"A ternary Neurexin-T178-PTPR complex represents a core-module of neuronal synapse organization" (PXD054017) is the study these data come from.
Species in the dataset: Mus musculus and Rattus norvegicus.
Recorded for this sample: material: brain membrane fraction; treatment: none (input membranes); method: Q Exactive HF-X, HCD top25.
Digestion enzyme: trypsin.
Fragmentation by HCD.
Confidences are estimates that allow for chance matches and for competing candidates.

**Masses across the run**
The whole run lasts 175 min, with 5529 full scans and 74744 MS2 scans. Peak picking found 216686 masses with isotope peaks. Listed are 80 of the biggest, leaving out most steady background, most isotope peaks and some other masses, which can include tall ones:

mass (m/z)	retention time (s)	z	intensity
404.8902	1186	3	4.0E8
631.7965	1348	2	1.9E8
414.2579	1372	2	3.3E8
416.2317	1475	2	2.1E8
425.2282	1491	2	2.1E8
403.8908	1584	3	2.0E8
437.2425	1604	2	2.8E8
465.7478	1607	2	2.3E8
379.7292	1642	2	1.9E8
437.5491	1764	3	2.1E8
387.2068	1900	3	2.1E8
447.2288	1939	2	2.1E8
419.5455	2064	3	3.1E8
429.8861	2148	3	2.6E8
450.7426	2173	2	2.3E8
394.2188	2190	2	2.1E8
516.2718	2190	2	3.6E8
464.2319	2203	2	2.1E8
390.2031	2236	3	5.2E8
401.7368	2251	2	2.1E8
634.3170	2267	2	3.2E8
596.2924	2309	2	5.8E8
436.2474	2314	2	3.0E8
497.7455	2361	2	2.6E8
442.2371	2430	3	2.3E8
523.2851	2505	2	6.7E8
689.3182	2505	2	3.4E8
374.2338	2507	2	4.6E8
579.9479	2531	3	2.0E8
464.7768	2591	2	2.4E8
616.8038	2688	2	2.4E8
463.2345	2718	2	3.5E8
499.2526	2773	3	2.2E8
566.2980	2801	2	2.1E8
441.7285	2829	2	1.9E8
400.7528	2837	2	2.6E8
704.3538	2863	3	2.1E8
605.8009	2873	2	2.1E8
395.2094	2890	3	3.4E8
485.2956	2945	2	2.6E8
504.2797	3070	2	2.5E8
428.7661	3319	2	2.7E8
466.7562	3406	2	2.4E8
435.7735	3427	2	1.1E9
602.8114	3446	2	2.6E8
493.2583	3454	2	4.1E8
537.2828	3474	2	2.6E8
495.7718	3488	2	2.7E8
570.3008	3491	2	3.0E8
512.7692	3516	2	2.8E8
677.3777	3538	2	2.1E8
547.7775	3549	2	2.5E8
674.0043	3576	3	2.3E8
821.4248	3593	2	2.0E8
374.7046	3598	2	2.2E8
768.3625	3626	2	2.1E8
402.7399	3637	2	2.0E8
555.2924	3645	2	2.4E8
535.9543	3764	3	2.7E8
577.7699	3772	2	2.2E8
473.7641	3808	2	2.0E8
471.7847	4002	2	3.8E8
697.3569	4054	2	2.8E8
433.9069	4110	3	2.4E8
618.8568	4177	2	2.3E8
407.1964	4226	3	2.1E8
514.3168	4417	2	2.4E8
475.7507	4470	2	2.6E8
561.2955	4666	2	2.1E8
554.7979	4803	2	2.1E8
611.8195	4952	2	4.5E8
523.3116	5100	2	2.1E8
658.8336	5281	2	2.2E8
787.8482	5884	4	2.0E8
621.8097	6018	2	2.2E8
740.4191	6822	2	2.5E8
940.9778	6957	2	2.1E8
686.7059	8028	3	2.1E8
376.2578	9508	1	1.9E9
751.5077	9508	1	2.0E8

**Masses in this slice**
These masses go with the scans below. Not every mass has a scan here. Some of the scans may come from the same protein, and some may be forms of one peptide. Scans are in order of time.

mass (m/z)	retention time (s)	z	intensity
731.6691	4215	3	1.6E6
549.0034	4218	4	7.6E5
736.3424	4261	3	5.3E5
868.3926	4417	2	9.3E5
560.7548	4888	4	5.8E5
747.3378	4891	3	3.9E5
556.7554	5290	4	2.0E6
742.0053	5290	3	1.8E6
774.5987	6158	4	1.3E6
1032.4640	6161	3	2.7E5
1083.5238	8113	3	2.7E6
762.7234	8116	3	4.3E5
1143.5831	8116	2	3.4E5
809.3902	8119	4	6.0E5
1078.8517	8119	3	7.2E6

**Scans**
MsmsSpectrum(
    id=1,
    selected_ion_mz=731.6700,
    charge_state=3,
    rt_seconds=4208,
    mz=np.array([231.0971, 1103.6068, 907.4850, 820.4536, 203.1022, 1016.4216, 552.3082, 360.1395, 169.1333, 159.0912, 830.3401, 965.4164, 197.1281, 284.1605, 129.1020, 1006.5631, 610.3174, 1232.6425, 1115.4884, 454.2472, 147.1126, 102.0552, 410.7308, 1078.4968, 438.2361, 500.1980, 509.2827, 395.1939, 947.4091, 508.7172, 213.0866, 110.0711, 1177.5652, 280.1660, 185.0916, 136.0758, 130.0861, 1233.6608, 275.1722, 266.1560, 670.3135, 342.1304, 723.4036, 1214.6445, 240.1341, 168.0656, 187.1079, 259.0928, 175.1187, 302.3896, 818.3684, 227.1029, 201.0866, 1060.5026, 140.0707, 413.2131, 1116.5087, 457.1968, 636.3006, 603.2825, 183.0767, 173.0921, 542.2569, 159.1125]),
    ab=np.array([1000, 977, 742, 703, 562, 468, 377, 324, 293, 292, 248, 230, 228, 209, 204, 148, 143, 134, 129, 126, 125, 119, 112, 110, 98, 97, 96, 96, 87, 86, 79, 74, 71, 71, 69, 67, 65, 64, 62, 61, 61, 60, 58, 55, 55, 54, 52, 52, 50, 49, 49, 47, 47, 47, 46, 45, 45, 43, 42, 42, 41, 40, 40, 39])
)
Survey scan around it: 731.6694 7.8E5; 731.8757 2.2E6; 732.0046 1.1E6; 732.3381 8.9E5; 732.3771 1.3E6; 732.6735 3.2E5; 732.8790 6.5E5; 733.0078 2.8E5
Interpretation: EAEKYSGAELVWC(+57.02)QEEHK
ID confidence: secure, 99%
Source protein: 2-oxoglutarate dehydrogenase-like, mitochondrial (Ogdhl, B2RXT3)
Ion assignments:
| m/z | ion |
|---|---|
| 1016.4216 | y7 |
| 159.0912 | imm. W |
| 830.3401 | y6 |
| 965.4164 | b9 |
| 129.1020 | y1-H2O |
| 1115.4884 | y8 |
| 147.1126 | y1 |
| 102.0552 | a1 |
| 1078.4968 | b10 |
| 500.1980 | y7-NH3(2+) |
| 947.4091 | b9-H2O |
| 508.7172 | y7(2+) |
| 110.0711 | imm. H |
| 1177.5652 | b11 |
| 136.0758 | imm. Y |
| 130.0861 | y1-NH3 |
| 266.1560 | y2-H2O |
| 670.3135 | y5 |
| 818.3684 | b8-H2O |
| 201.0866 | b2 |
| 1060.5026 | b10-H2O |
| 413.2131 | y3 |
| 1116.5087 | y8 isotope |
| 603.2825 | b5-H2O |
| 183.0767 | b2-H2O |
| 173.0921 | a2 |
| 542.2569 | y4 |
Probable second peptide in the scan: TEEPVSPLTAYQK/2 at m/z 731.88, with b2 231.0971, y2 275.1722, b3 360.1395, y3 438.2361, b4 457.1968, y5 610.3174, y6 723.4036, y7 820.4536, y8 907.4850, y9 1006.5631, y10 1103.6068, y11 1232.6425

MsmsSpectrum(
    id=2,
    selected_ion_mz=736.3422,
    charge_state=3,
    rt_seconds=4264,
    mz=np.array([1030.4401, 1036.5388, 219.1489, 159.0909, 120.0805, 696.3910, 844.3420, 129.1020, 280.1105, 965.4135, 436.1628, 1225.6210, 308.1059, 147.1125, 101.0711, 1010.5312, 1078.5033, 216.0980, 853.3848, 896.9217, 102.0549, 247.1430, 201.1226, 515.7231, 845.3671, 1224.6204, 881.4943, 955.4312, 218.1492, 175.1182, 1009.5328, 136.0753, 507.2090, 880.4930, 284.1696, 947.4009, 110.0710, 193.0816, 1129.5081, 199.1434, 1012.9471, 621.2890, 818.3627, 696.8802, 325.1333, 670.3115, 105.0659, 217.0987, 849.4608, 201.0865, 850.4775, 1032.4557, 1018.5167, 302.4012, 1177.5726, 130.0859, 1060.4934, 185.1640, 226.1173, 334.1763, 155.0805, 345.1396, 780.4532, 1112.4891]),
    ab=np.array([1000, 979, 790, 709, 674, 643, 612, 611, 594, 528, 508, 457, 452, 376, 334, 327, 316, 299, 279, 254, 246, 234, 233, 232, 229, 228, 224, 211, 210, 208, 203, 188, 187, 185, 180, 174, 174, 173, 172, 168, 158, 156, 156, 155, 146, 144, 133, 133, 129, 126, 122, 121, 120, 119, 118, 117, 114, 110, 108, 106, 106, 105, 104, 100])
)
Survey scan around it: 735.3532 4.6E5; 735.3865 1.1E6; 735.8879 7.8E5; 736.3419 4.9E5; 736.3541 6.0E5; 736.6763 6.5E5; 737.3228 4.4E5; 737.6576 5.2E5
Relative to scan 1, this peptide measures about 14.02 Da heavier. Shared peaks include that scan's b2, b9, b10, b11, y1 and y5. Moved by the same mass, divided by the ion's charge: that scan's y7 to 1030.4401, y7(2+) to 515.7231, y8 to 1129.5081.
Interpretation: EAEKYSGAELVWC(+71.04)QEEHK
ID confidence: favoured, 75%
Next best: anything else, outside chance, 25%
Source protein: 2-oxoglutarate dehydrogenase-like, mitochondrial (Ogdhl, B2RXT3), if the peptide is right
Ion assignments:
| m/z | ion |
|---|---|
| 1030.4401 | y7 |
| 159.0909 | imm. W |
| 129.1020 | y1-H2O |
| 965.4135 | b9 |
| 147.1125 | y1 |
| 101.0711 | imm. Q |
| 1078.5033 | b10 |
| 216.0980 | int SGA |
| 102.0549 | a1 |
| 515.7231 | y7(2+) |
| 136.0753 | imm. Y |
| 507.2090 | y7-NH3(2+) |
| 284.1696 | y2 |
| 947.4009 | b9-H2O |
| 110.0710 | imm. H |
| 1129.5081 | y8 |
| 621.2890 | b5 |
| 818.3627 | b8-H2O |
| 670.3115 | y5 |
| 201.0865 | b2 |
| 1177.5726 | b11 |
| 130.0859 | y1-NH3 |
| 1060.4934 | b10-H2O |
| 345.1396 | int SGAE |
| 1112.4891 | y8-NH3 |

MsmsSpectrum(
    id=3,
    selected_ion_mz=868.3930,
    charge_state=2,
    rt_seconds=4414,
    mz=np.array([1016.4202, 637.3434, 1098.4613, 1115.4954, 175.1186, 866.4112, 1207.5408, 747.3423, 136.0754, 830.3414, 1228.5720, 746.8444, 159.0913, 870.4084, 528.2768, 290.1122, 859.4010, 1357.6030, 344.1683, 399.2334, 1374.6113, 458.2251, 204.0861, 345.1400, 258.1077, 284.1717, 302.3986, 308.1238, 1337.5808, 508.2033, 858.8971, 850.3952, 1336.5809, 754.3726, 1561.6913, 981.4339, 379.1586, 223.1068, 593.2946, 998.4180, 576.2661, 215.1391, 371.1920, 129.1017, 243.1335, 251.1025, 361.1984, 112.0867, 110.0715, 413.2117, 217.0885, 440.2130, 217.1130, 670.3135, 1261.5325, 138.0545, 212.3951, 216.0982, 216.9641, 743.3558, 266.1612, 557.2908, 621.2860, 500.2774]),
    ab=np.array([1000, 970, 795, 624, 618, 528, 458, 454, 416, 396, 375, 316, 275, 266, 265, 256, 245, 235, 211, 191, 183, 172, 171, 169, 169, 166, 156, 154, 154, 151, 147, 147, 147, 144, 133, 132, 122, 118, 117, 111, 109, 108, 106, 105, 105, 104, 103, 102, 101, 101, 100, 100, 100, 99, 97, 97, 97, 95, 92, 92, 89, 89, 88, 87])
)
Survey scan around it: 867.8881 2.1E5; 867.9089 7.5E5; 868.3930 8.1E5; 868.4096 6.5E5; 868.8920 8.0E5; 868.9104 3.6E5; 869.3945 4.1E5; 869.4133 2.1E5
Relative to scan 1, the neutral mass is about 457.22 Da lighter. Recurring here: that scan's y3, y5, y6, y7 and y8. Shifted by that mass: that scan's b9 to 508.2033 (b5 here), b10 to 621.2860 (b6 here).
Interpretation: YSGAELVWC(+57.02)QEEHK
ID confidence: secure, 99%
Source protein: 2-oxoglutarate dehydrogenase-like, mitochondrial (Ogdhl, B2RXT3)
Ion assignments:
| m/z | ion |
|---|---|
| 1016.4202 | y7 |
| 1098.4613 | y8-NH3 |
| 1115.4954 | y8 |
| 136.0754 | imm. Y |
| 830.3414 | y6 |
| 1228.5720 | y9 |
| 159.0913 | imm. W |
| 290.1122 | b3-H2O |
| 1357.6030 | y10 |
| 345.1400 | int SGAE |
| 258.1077 | int QE |
| 284.1717 | y2 |
| 308.1238 | b3 |
| 508.2033 | b5 |
| 379.1586 | b4 |
| 223.1068 | a2 |
| 593.2946 | a6 |
| 998.4180 | y7-H2O |
| 371.1920 | int GAEL |
| 129.1017 | y1-H2O |
| 251.1025 | b2 |
| 110.0715 | imm. H |
| 413.2117 | y3 |
| 670.3135 | y5 |
| 216.0982 | int SGA |
| 266.1612 | y2-H2O |
| 621.2860 | b6 |
Probable second peptide in the scan: IEREPEDNDYLWR/2 at m/z 867.91, with y1 175.1186, b2 243.1335, y2 361.1984, b3 399.2334, b4 528.2768, y4 637.3434, b6 754.3726, y6 866.4112, y7 981.4339, y9 1207.5408, b10 1261.5325, y10 1336.5809, b11 1374.6113

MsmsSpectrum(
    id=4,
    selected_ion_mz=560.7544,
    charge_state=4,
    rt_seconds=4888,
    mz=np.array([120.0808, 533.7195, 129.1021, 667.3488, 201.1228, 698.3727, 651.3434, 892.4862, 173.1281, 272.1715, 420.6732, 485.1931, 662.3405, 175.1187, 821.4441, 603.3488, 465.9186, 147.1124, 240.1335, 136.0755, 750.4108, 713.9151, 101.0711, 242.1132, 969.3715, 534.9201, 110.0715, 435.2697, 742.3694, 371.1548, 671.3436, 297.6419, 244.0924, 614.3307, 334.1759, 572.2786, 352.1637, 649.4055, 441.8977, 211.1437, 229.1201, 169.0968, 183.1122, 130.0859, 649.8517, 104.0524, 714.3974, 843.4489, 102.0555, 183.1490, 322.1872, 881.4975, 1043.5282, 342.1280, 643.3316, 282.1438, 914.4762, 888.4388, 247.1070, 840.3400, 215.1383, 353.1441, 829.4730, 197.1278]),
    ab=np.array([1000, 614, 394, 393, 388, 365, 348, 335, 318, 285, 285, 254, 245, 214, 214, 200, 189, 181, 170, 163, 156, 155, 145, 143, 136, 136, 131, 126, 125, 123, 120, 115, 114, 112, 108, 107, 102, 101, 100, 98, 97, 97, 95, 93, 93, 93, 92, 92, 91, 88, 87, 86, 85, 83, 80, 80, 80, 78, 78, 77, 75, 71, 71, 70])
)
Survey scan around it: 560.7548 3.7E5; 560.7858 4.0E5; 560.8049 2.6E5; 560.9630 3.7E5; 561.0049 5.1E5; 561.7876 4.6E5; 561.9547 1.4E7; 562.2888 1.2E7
Interpretation: RGHNEMDEPMFTQPLM(+15.99)YK
ID confidence: probable, 90%
Source protein: 2-oxoglutarate dehydrogenase-like, mitochondrial (Ogdhl, B2RXT3)
Ion assignments:
| m/z | ion |
|---|---|
| 120.0808 | imm. F |
| 533.7195 | b9(2+) |
| 129.1021 | y1-H2O |
| 667.3488 | y5 |
| 420.6732 | b7(2+) |
| 485.1931 | b8(2+) |
| 603.3488 | y5-CH4SO |
| 147.1124 | y1 |
| 136.0755 | imm. Y |
| 101.0711 | imm. Q |
| 969.3715 | b8 |
| 110.0715 | imm. H |
| 297.6419 | b5(2+) |
| 334.1759 | y5(2+) |
| 130.0859 | y1-NH3 |
| 104.0524 | imm. M |
| 102.0555 | imm. E |
| 1043.5282 | y8 |
| 342.1280 | int DEP |
| 840.3400 | b7 |
Probable second peptide in the scan: EVAGDTIIFR/2 at m/z 560.80, with y1 175.1187, b2 229.1201, y2 322.1872, y3 435.2697, y5 649.4055, y7 821.4441, y8 892.4862

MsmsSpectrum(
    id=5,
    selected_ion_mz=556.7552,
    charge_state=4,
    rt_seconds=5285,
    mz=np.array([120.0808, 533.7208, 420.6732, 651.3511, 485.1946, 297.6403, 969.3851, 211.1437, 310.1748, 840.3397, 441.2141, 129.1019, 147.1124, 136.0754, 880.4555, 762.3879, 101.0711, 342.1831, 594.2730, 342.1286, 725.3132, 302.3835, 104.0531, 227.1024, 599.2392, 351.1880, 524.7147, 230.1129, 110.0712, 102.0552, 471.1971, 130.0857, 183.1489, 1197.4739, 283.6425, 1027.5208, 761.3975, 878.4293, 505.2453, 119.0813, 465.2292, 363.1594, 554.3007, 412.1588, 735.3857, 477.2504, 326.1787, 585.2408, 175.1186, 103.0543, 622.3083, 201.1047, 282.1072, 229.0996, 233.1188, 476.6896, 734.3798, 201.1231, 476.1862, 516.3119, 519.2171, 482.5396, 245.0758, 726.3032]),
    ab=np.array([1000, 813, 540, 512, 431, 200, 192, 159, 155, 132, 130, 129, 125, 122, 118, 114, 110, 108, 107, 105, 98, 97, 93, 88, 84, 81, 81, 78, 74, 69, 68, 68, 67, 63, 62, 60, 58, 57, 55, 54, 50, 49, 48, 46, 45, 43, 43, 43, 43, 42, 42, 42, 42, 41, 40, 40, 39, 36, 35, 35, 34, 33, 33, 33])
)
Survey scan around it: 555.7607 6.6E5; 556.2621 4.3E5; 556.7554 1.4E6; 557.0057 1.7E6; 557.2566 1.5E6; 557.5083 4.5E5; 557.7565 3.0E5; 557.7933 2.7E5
Compared with scan 4, the neutral mass is about 16.00 Da lighter. Recurring here: that scan's b5(2+), b7, b7(2+), b8, b8(2+), b9(2+) and y1. Moved by the same mass, divided by the ion's charge: that scan's y5 to 651.3511, y5(2+) to 326.1787, y8 to 1027.5208.
Interpretation: RGHNEMDEPMFTQPLMYK
ID confidence: secure, 99%
Source protein: 2-oxoglutarate dehydrogenase-like, mitochondrial (Ogdhl, B2RXT3)
Ion assignments:
| m/z | ion |
|---|---|
| 120.0808 | imm. F |
| 533.7208 | b9(2+) |
| 420.6732 | b7(2+) |
| 651.3511 | y5 |
| 485.1946 | b8(2+) |
| 297.6403 | b5(2+) |
| 969.3851 | b8 |
| 211.1437 | int PL |
| 310.1748 | y2 |
| 840.3397 | b7 |
| 441.2141 | y3 |
| 129.1019 | y1-H2O |
| 147.1124 | y1 |
| 136.0754 | imm. Y |
| 880.4555 | y7 |
| 762.3879 | y6-NH3 |
| 101.0711 | imm. Q |
| 342.1831 | int PLM |
| 594.2730 | b5 |
| 342.1286 | int DEP |
| 725.3132 | b6 |
| 104.0531 | imm. M |
| 227.1024 | int EP |
| 599.2392 | b10(2+) |
| 351.1880 | b3 |
| 524.7147 | b9-H2O(2+) |
| 230.1129 | int TQ |
| 110.0712 | imm. H |
| 102.0552 | imm. E |
| 130.0857 | y1-NH3 |
| 183.1489 | int PL-CO |
| 1197.4739 | b10 |
| 1027.5208 | y8 |
| 505.2453 | int PLMY |
| 465.2292 | b4 |
| 363.1594 | b6(2+) |
| 554.3007 | y4 |
| 412.1588 | b7-NH3(2+) |
| 326.1787 | y5(2+) |
| 201.1047 | int PM-CO |
| 229.0996 | int PM |
| 233.1188 | b4(2+) |
| 476.6896 | b8-H2O(2+) isotope |
| 476.1862 | b8-H2O(2+) |
| 482.5396 | b12(3+) |
| 245.0758 | int DE |

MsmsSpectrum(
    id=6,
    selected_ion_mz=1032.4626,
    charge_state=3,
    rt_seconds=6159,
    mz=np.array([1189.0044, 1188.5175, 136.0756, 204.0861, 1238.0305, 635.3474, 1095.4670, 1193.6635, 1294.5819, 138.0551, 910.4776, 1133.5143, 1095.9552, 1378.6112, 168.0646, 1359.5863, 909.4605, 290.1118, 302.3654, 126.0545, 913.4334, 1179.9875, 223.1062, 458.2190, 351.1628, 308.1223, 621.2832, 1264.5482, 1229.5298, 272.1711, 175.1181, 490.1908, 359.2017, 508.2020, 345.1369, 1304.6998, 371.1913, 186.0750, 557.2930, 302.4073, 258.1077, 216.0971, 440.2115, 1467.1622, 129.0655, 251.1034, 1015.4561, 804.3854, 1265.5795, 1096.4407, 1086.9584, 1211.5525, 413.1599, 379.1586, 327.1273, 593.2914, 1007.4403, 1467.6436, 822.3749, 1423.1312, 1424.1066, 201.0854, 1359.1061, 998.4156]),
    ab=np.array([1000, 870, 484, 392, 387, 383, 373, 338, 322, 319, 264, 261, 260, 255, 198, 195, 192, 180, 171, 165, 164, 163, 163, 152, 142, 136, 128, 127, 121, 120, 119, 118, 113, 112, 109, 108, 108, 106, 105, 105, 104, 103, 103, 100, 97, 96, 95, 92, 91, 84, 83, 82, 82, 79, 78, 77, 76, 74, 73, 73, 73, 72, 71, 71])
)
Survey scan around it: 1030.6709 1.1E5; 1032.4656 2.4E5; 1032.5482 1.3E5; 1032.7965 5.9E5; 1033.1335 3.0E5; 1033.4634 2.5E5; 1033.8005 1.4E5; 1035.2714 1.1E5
Relative to scan 3, the neutral mass is about 1359.59 Da heavier. Recurring here: that scan's b2, b3, b4, b5 and b6.
Interpretation: YSGAELVWC(+57.02)QEEHKNMGYYDYISPR
ID confidence: secure, 99%
Source protein: 2-oxoglutarate dehydrogenase-like, mitochondrial (Ogdhl, B2RXT3)
Ion assignments:
| m/z | ion |
|---|---|
| 1189.0044 | y18(2+) isotope |
| 1188.5175 | y18(2+) |
| 136.0756 | imm. Y |
| 1238.0305 | y19(2+) |
| 635.3474 | y5 |
| 1095.4670 | y17(2+) |
| 1294.5819 | y20(2+) |
| 1133.5143 | y9 |
| 1095.9552 | y17(2+) isotope |
| 1378.6112 | y11 |
| 1359.5863 | y21(2+) isotope |
| 290.1118 | b3-H2O |
| 913.4334 | y7 |
| 1179.9875 | y18-NH3(2+) |
| 223.1062 | a2 |
| 351.1628 | a4 |
| 308.1223 | b3 |
| 621.2832 | b6 |
| 1264.5482 | y10 |
| 1229.5298 | y19-NH3(2+) |
| 272.1711 | y2 |
| 175.1181 | y1 |
| 490.1908 | b5-H2O |
| 359.2017 | y3 |
| 508.2020 | b5 |
| 345.1369 | int SGAE |
| 371.1913 | int GAEL |
| 258.1077 | int QE |
| 216.0971 | int SGA |
| 129.0655 | int GA |
| 251.1034 | b2 |
| 1015.4561 | y16(2+) |
| 1096.4407 | y17(2+) 2nd isotope |
| 1086.9584 | y17-NH3(2+) |
| 379.1586 | b4 |
| 327.1273 | int YY |
| 593.2914 | a6 |
| 822.3749 | y13(2+) |
| 1423.1312 | y23(2+) |
| 201.0854 | int AE |
| 1359.1061 | y21(2+) |

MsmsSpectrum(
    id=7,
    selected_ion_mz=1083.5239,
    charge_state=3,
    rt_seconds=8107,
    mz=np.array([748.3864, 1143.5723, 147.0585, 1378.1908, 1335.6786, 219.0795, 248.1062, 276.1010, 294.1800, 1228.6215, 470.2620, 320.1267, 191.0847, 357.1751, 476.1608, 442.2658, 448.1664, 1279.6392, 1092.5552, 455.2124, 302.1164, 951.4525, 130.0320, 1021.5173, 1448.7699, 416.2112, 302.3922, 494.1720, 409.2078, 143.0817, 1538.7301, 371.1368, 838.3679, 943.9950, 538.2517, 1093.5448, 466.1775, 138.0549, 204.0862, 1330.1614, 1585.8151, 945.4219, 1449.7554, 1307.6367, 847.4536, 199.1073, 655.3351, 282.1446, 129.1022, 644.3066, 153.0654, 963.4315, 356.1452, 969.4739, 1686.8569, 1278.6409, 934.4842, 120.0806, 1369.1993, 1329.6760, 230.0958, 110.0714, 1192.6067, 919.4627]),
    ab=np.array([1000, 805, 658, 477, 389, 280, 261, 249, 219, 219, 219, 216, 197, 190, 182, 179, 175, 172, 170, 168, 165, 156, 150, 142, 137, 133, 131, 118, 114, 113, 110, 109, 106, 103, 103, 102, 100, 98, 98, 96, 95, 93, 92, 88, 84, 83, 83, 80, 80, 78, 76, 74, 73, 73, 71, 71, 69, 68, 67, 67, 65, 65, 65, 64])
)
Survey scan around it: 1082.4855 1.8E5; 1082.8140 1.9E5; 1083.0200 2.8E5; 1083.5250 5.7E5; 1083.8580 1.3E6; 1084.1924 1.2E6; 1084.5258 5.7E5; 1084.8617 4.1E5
Interpretation: SMTC(+71.04)PTTGIPEEMLTHIGSVASSVPLEDFK
ID confidence: probable, 90%
Source protein: 2-oxoglutarate dehydrogenase-like, mitochondrial (Ogdhl, B2RXT3)
Ion assignments:
| m/z | ion |
|---|---|
| 748.3864 | y6 |
| 1143.5723 | y21(2+) |
| 1378.1908 | y26(2+) |
| 1335.6786 | y13 |
| 219.0795 | b2 |
| 248.1062 | int TC(+71.04)-CO |
| 276.1010 | int TC(+71.04) |
| 294.1800 | y2 |
| 1228.6215 | y23(2+) |
| 470.2620 | int PTTGI |
| 320.1267 | b3 |
| 191.0847 | a2 |
| 357.1751 | int PTTG |
| 476.1608 | b4-H2O |
| 1092.5552 | y10 |
| 455.2124 | int PLED |
| 302.1164 | b3-H2O |
| 1021.5173 | y9 |
| 1448.7699 | y14 |
| 494.1720 | b4 |
| 409.2078 | y3 |
| 538.2517 | y4 |
| 1093.5448 | y10 isotope |
| 466.1775 | a4 |
| 1330.1614 | y25(2+) isotope |
| 1585.8151 | y15 |
| 945.4219 | b9-H2O |
| 1449.7554 | y14 isotope |
| 847.4536 | y7 |
| 199.1073 | int PT |
| 129.1022 | y1-H2O |
| 963.4315 | b9 |
| 356.1452 | int PEE |
| 1686.8569 | y16 |
| 1278.6409 | y12 |
| 934.4842 | y8 |
| 120.0806 | imm. F |
| 1369.1993 | y26-H2O(2+) |
| 1329.6760 | y25(2+) |
| 110.0714 | imm. H |

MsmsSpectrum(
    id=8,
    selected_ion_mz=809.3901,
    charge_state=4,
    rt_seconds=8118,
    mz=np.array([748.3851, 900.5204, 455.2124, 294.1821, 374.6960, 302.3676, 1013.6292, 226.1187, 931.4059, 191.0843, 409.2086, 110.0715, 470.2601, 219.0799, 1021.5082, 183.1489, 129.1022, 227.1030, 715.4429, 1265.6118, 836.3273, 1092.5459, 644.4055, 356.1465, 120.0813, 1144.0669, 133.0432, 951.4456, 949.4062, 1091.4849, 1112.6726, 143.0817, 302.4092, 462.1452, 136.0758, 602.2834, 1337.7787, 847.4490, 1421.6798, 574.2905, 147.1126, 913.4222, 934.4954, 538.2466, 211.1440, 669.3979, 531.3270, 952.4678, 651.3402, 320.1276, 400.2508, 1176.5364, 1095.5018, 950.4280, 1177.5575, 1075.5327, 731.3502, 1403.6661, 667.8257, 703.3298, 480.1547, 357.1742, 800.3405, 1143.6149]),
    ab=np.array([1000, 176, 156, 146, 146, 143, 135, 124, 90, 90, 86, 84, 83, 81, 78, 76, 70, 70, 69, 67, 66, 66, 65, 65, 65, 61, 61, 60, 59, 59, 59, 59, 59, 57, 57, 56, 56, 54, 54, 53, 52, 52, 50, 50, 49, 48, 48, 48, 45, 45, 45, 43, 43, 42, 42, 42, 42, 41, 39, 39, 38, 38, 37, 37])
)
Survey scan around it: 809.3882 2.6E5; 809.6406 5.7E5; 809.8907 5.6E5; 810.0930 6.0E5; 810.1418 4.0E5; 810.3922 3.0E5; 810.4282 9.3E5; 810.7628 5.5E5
Against scan 7, the neutral mass is about 14.02 Da lighter. Recurring here: that scan's y2, y3, y4, y6, y7, y8, y9 and y10. Shifted by that mass: that scan's b4 to 480.1547, b9 to 949.4062.
Interpretation: SMTC(+57.02)PTTGIPEEMLTHIGSVASSVPLEDFK
ID confidence: secure, 99%
Source protein: 2-oxoglutarate dehydrogenase-like, mitochondrial (Ogdhl, B2RXT3)
Ion assignments:
| m/z | ion |
|---|---|
| 748.3851 | y6 |
| 455.2124 | int PLED |
| 294.1821 | y2 |
| 374.6960 | y6(2+) |
| 931.4059 | b9-H2O |
| 191.0843 | a2 |
| 409.2086 | y3 |
| 110.0715 | imm. H |
| 470.2601 | int PTTGI |
| 219.0799 | b2 |
| 1021.5082 | y9 |
| 183.1489 | int IP-CO |
| 129.1022 | y1-H2O |
| 227.1030 | int PE |
| 836.3273 | b8 |
| 1092.5459 | y10 |
| 356.1465 | int PEE |
| 120.0813 | imm. F |
| 133.0432 | imm. C(cam) |
| 949.4062 | b9 |
| 462.1452 | b4-H2O |
| 602.2834 | int PLEDF |
| 847.4490 | y7 |
| 147.1126 | y1 |
| 934.4954 | y8 |
| 538.2466 | y4 |
| 211.1440 | int IP |
| 651.3402 | y5 |
| 320.1276 | b3 |
| 950.4280 | b17(2+) |
| 1075.5327 | y10-NH3 |
| 731.3502 | y6-NH3 |
| 480.1547 | b4 |
| 357.1742 | int PTTG |

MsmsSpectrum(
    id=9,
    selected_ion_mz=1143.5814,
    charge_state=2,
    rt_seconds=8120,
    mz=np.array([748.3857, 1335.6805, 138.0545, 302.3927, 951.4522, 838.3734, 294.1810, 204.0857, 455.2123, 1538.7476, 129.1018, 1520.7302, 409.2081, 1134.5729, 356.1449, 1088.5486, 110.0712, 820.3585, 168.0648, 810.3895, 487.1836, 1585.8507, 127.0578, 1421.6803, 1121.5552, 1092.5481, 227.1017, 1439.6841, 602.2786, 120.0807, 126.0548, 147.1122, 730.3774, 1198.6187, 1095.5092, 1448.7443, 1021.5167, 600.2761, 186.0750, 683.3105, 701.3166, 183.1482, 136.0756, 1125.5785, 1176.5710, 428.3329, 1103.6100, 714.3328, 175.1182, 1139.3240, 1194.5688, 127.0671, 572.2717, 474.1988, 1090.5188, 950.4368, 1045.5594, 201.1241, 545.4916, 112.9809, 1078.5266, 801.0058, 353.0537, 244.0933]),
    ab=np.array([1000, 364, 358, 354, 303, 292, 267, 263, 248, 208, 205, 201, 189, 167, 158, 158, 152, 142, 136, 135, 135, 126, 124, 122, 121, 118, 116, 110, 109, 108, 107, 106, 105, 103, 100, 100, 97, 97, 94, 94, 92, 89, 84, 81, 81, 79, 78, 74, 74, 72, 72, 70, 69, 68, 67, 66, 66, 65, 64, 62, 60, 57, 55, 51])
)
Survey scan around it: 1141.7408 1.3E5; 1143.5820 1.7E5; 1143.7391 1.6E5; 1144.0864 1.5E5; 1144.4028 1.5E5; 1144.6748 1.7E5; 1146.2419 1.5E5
Against scan 8, this peptide measures about 948.38 Da lighter. Recurring here: that scan's y1, y2, y3, y6, y9 and y10.
Interpretation: PEEMLTHIGSVASSVPLEDFK
ID confidence: probable, 90%
Source protein: 2-oxoglutarate dehydrogenase-like, mitochondrial (Ogdhl, B2RXT3)
Ion assignments:
| m/z | ion |
|---|---|
| 748.3857 | y6 |
| 1335.6805 | y13 |
| 951.4522 | b8 |
| 838.3734 | b7 |
| 294.1810 | y2 |
| 455.2123 | int PLED |
| 1538.7476 | b15 |
| 129.1018 | y1-H2O |
| 1520.7302 | b15-H2O |
| 409.2081 | y3 |
| 1134.5729 | p-H2O(2+) |
| 356.1449 | b3 |
| 110.0712 | imm. H |
| 820.3585 | b7-H2O |
| 810.3895 | a7 |
| 487.1836 | b4 |
| 1421.6803 | b14-H2O |
| 1092.5481 | y10 |
| 227.1017 | b2 |
| 1439.6841 | b14 |
| 602.2786 | int PLEDF |
| 120.0807 | imm. F |
| 147.1122 | y1 |
| 730.3774 | y6-H2O |
| 1095.5092 | b10 |
| 1448.7443 | y14 |
| 1021.5167 | y9 |
| 600.2761 | b5 |
| 683.3105 | b6-H2O |
| 701.3166 | b6 |
| 1176.5710 | b11-H2O |
| 1194.5688 | b11 |
| 572.2717 | a5 |

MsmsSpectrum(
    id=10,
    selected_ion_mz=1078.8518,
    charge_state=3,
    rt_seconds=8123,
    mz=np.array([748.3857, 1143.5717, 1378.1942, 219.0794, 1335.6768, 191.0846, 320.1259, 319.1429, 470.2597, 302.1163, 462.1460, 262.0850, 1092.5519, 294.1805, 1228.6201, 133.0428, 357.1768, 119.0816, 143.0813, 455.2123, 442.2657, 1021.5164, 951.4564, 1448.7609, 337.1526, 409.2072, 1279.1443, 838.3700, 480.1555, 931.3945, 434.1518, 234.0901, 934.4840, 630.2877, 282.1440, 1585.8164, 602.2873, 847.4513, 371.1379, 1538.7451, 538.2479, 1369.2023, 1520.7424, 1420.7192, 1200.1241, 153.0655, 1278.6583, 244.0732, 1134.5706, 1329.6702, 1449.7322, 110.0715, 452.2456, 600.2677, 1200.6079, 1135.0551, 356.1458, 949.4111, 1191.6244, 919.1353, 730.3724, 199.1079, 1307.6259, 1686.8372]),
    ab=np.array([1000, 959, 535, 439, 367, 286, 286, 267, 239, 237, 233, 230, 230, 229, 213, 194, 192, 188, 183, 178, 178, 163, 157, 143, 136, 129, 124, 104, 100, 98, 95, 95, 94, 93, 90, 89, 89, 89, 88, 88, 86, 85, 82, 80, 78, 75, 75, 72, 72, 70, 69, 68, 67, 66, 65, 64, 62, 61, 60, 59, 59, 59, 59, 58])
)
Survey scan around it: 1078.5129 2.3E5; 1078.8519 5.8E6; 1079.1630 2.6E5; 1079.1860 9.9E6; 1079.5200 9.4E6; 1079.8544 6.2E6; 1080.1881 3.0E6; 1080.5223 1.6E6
Same neutral mass as scan 8, in a different charge state and at about the same time. Shared peaks include that scan's y2, y3, y4, y6, y7, y8, y9 and y10.
Interpretation: SMTC(+57.02)PTTGIPEEMLTHIGSVASSVPLEDFK
ID confidence: secure, 99%
Source protein: 2-oxoglutarate dehydrogenase-like, mitochondrial (Ogdhl, B2RXT3)
Ion assignments:
| m/z | ion |
|---|---|
| 748.3857 | y6 |
| 1143.5717 | y21(2+) |
| 1378.1942 | y26(2+) |
| 219.0794 | b2 |
| 1335.6768 | y13 |
| 191.0846 | a2 |
| 320.1259 | b3 |
| 470.2597 | int PTTGI |
| 302.1163 | b3-H2O |
| 462.1460 | b4-H2O |
| 262.0850 | int TC(+57.02) |
| 1092.5519 | y10 |
| 294.1805 | y2 |
| 1228.6201 | y23(2+) |
| 133.0428 | imm. C(cam) |
| 357.1768 | int PTTG |
| 455.2123 | int PLED |
| 1021.5164 | y9 |
| 1448.7609 | y14 |
| 409.2072 | y3 |
| 1279.1443 | y24(2+) |
| 480.1555 | b4 |
| 931.3945 | b9-H2O |
| 234.0901 | int TC(+57.02)-CO |
| 934.4840 | y8 |
| 1585.8164 | y15 |
| 602.2873 | int PLEDF |
| 847.4513 | y7 |
| 538.2479 | y4 |
| 1278.6583 | y12 |
| 244.0732 | int TC(+57.02)-H2O |
| 1134.5706 | y21-H2O(2+) |
| 1329.6702 | y25(2+) |
| 110.0715 | imm. H |
| 600.2677 | int PEEML |
| 1135.0551 | y21-NH3(2+) |
| 356.1458 | int PEE |
| 949.4111 | b9 |
| 1191.6244 | y11 |
| 730.3724 | y6-H2O |
| 199.1079 | int PT |

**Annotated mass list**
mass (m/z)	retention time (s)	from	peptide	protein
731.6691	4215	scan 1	EAEKYSGAELVWC(+57.02)QEEHK	Ogdhl
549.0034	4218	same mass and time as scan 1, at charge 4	EAEKYSGAELVWC(+57.02)QEEHK	Ogdhl
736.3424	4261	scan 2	EAEKYSGAELVWC(+71.04)QEEHK (uncertain)	Ogdhl, if the peptide is right
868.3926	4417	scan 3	YSGAELVWC(+57.02)QEEHK	Ogdhl
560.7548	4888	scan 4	RGHNEMDEPMFTQPLM(+15.99)YK	Ogdhl
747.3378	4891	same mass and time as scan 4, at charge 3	RGHNEMDEPMFTQPLM(+15.99)YK	Ogdhl
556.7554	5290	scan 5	RGHNEMDEPMFTQPLMYK	Ogdhl
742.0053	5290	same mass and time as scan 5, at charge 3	RGHNEMDEPMFTQPLMYK	Ogdhl
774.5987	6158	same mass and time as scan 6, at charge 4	YSGAELVWC(+57.02)QEEHKNMGYYDYISPR	Ogdhl
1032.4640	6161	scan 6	YSGAELVWC(+57.02)QEEHKNMGYYDYISPR	Ogdhl
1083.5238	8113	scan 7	SMTC(+71.04)PTTGIPEEMLTHIGSVASSVPLEDFK	Ogdhl
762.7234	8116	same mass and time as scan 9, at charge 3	PEEMLTHIGSVASSVPLEDFK	Ogdhl
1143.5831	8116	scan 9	PEEMLTHIGSVASSVPLEDFK	Ogdhl
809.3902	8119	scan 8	SMTC(+57.02)PTTGIPEEMLTHIGSVASSVPLEDFK	Ogdhl
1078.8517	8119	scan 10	SMTC(+57.02)PTTGIPEEMLTHIGSVASSVPLEDFK	Ogdhl

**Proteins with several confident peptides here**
- Scans 1, 3, 4, 5, 6, 7, 8, 9 and 10: 6 peptides of 2-oxoglutarate dehydrogenase-like, mitochondrial (Ogdhl, B2RXT3). These scans cover residues 498-515, 588-617 and 930-958 of its 1010 residues. Scan 2 may belong here too.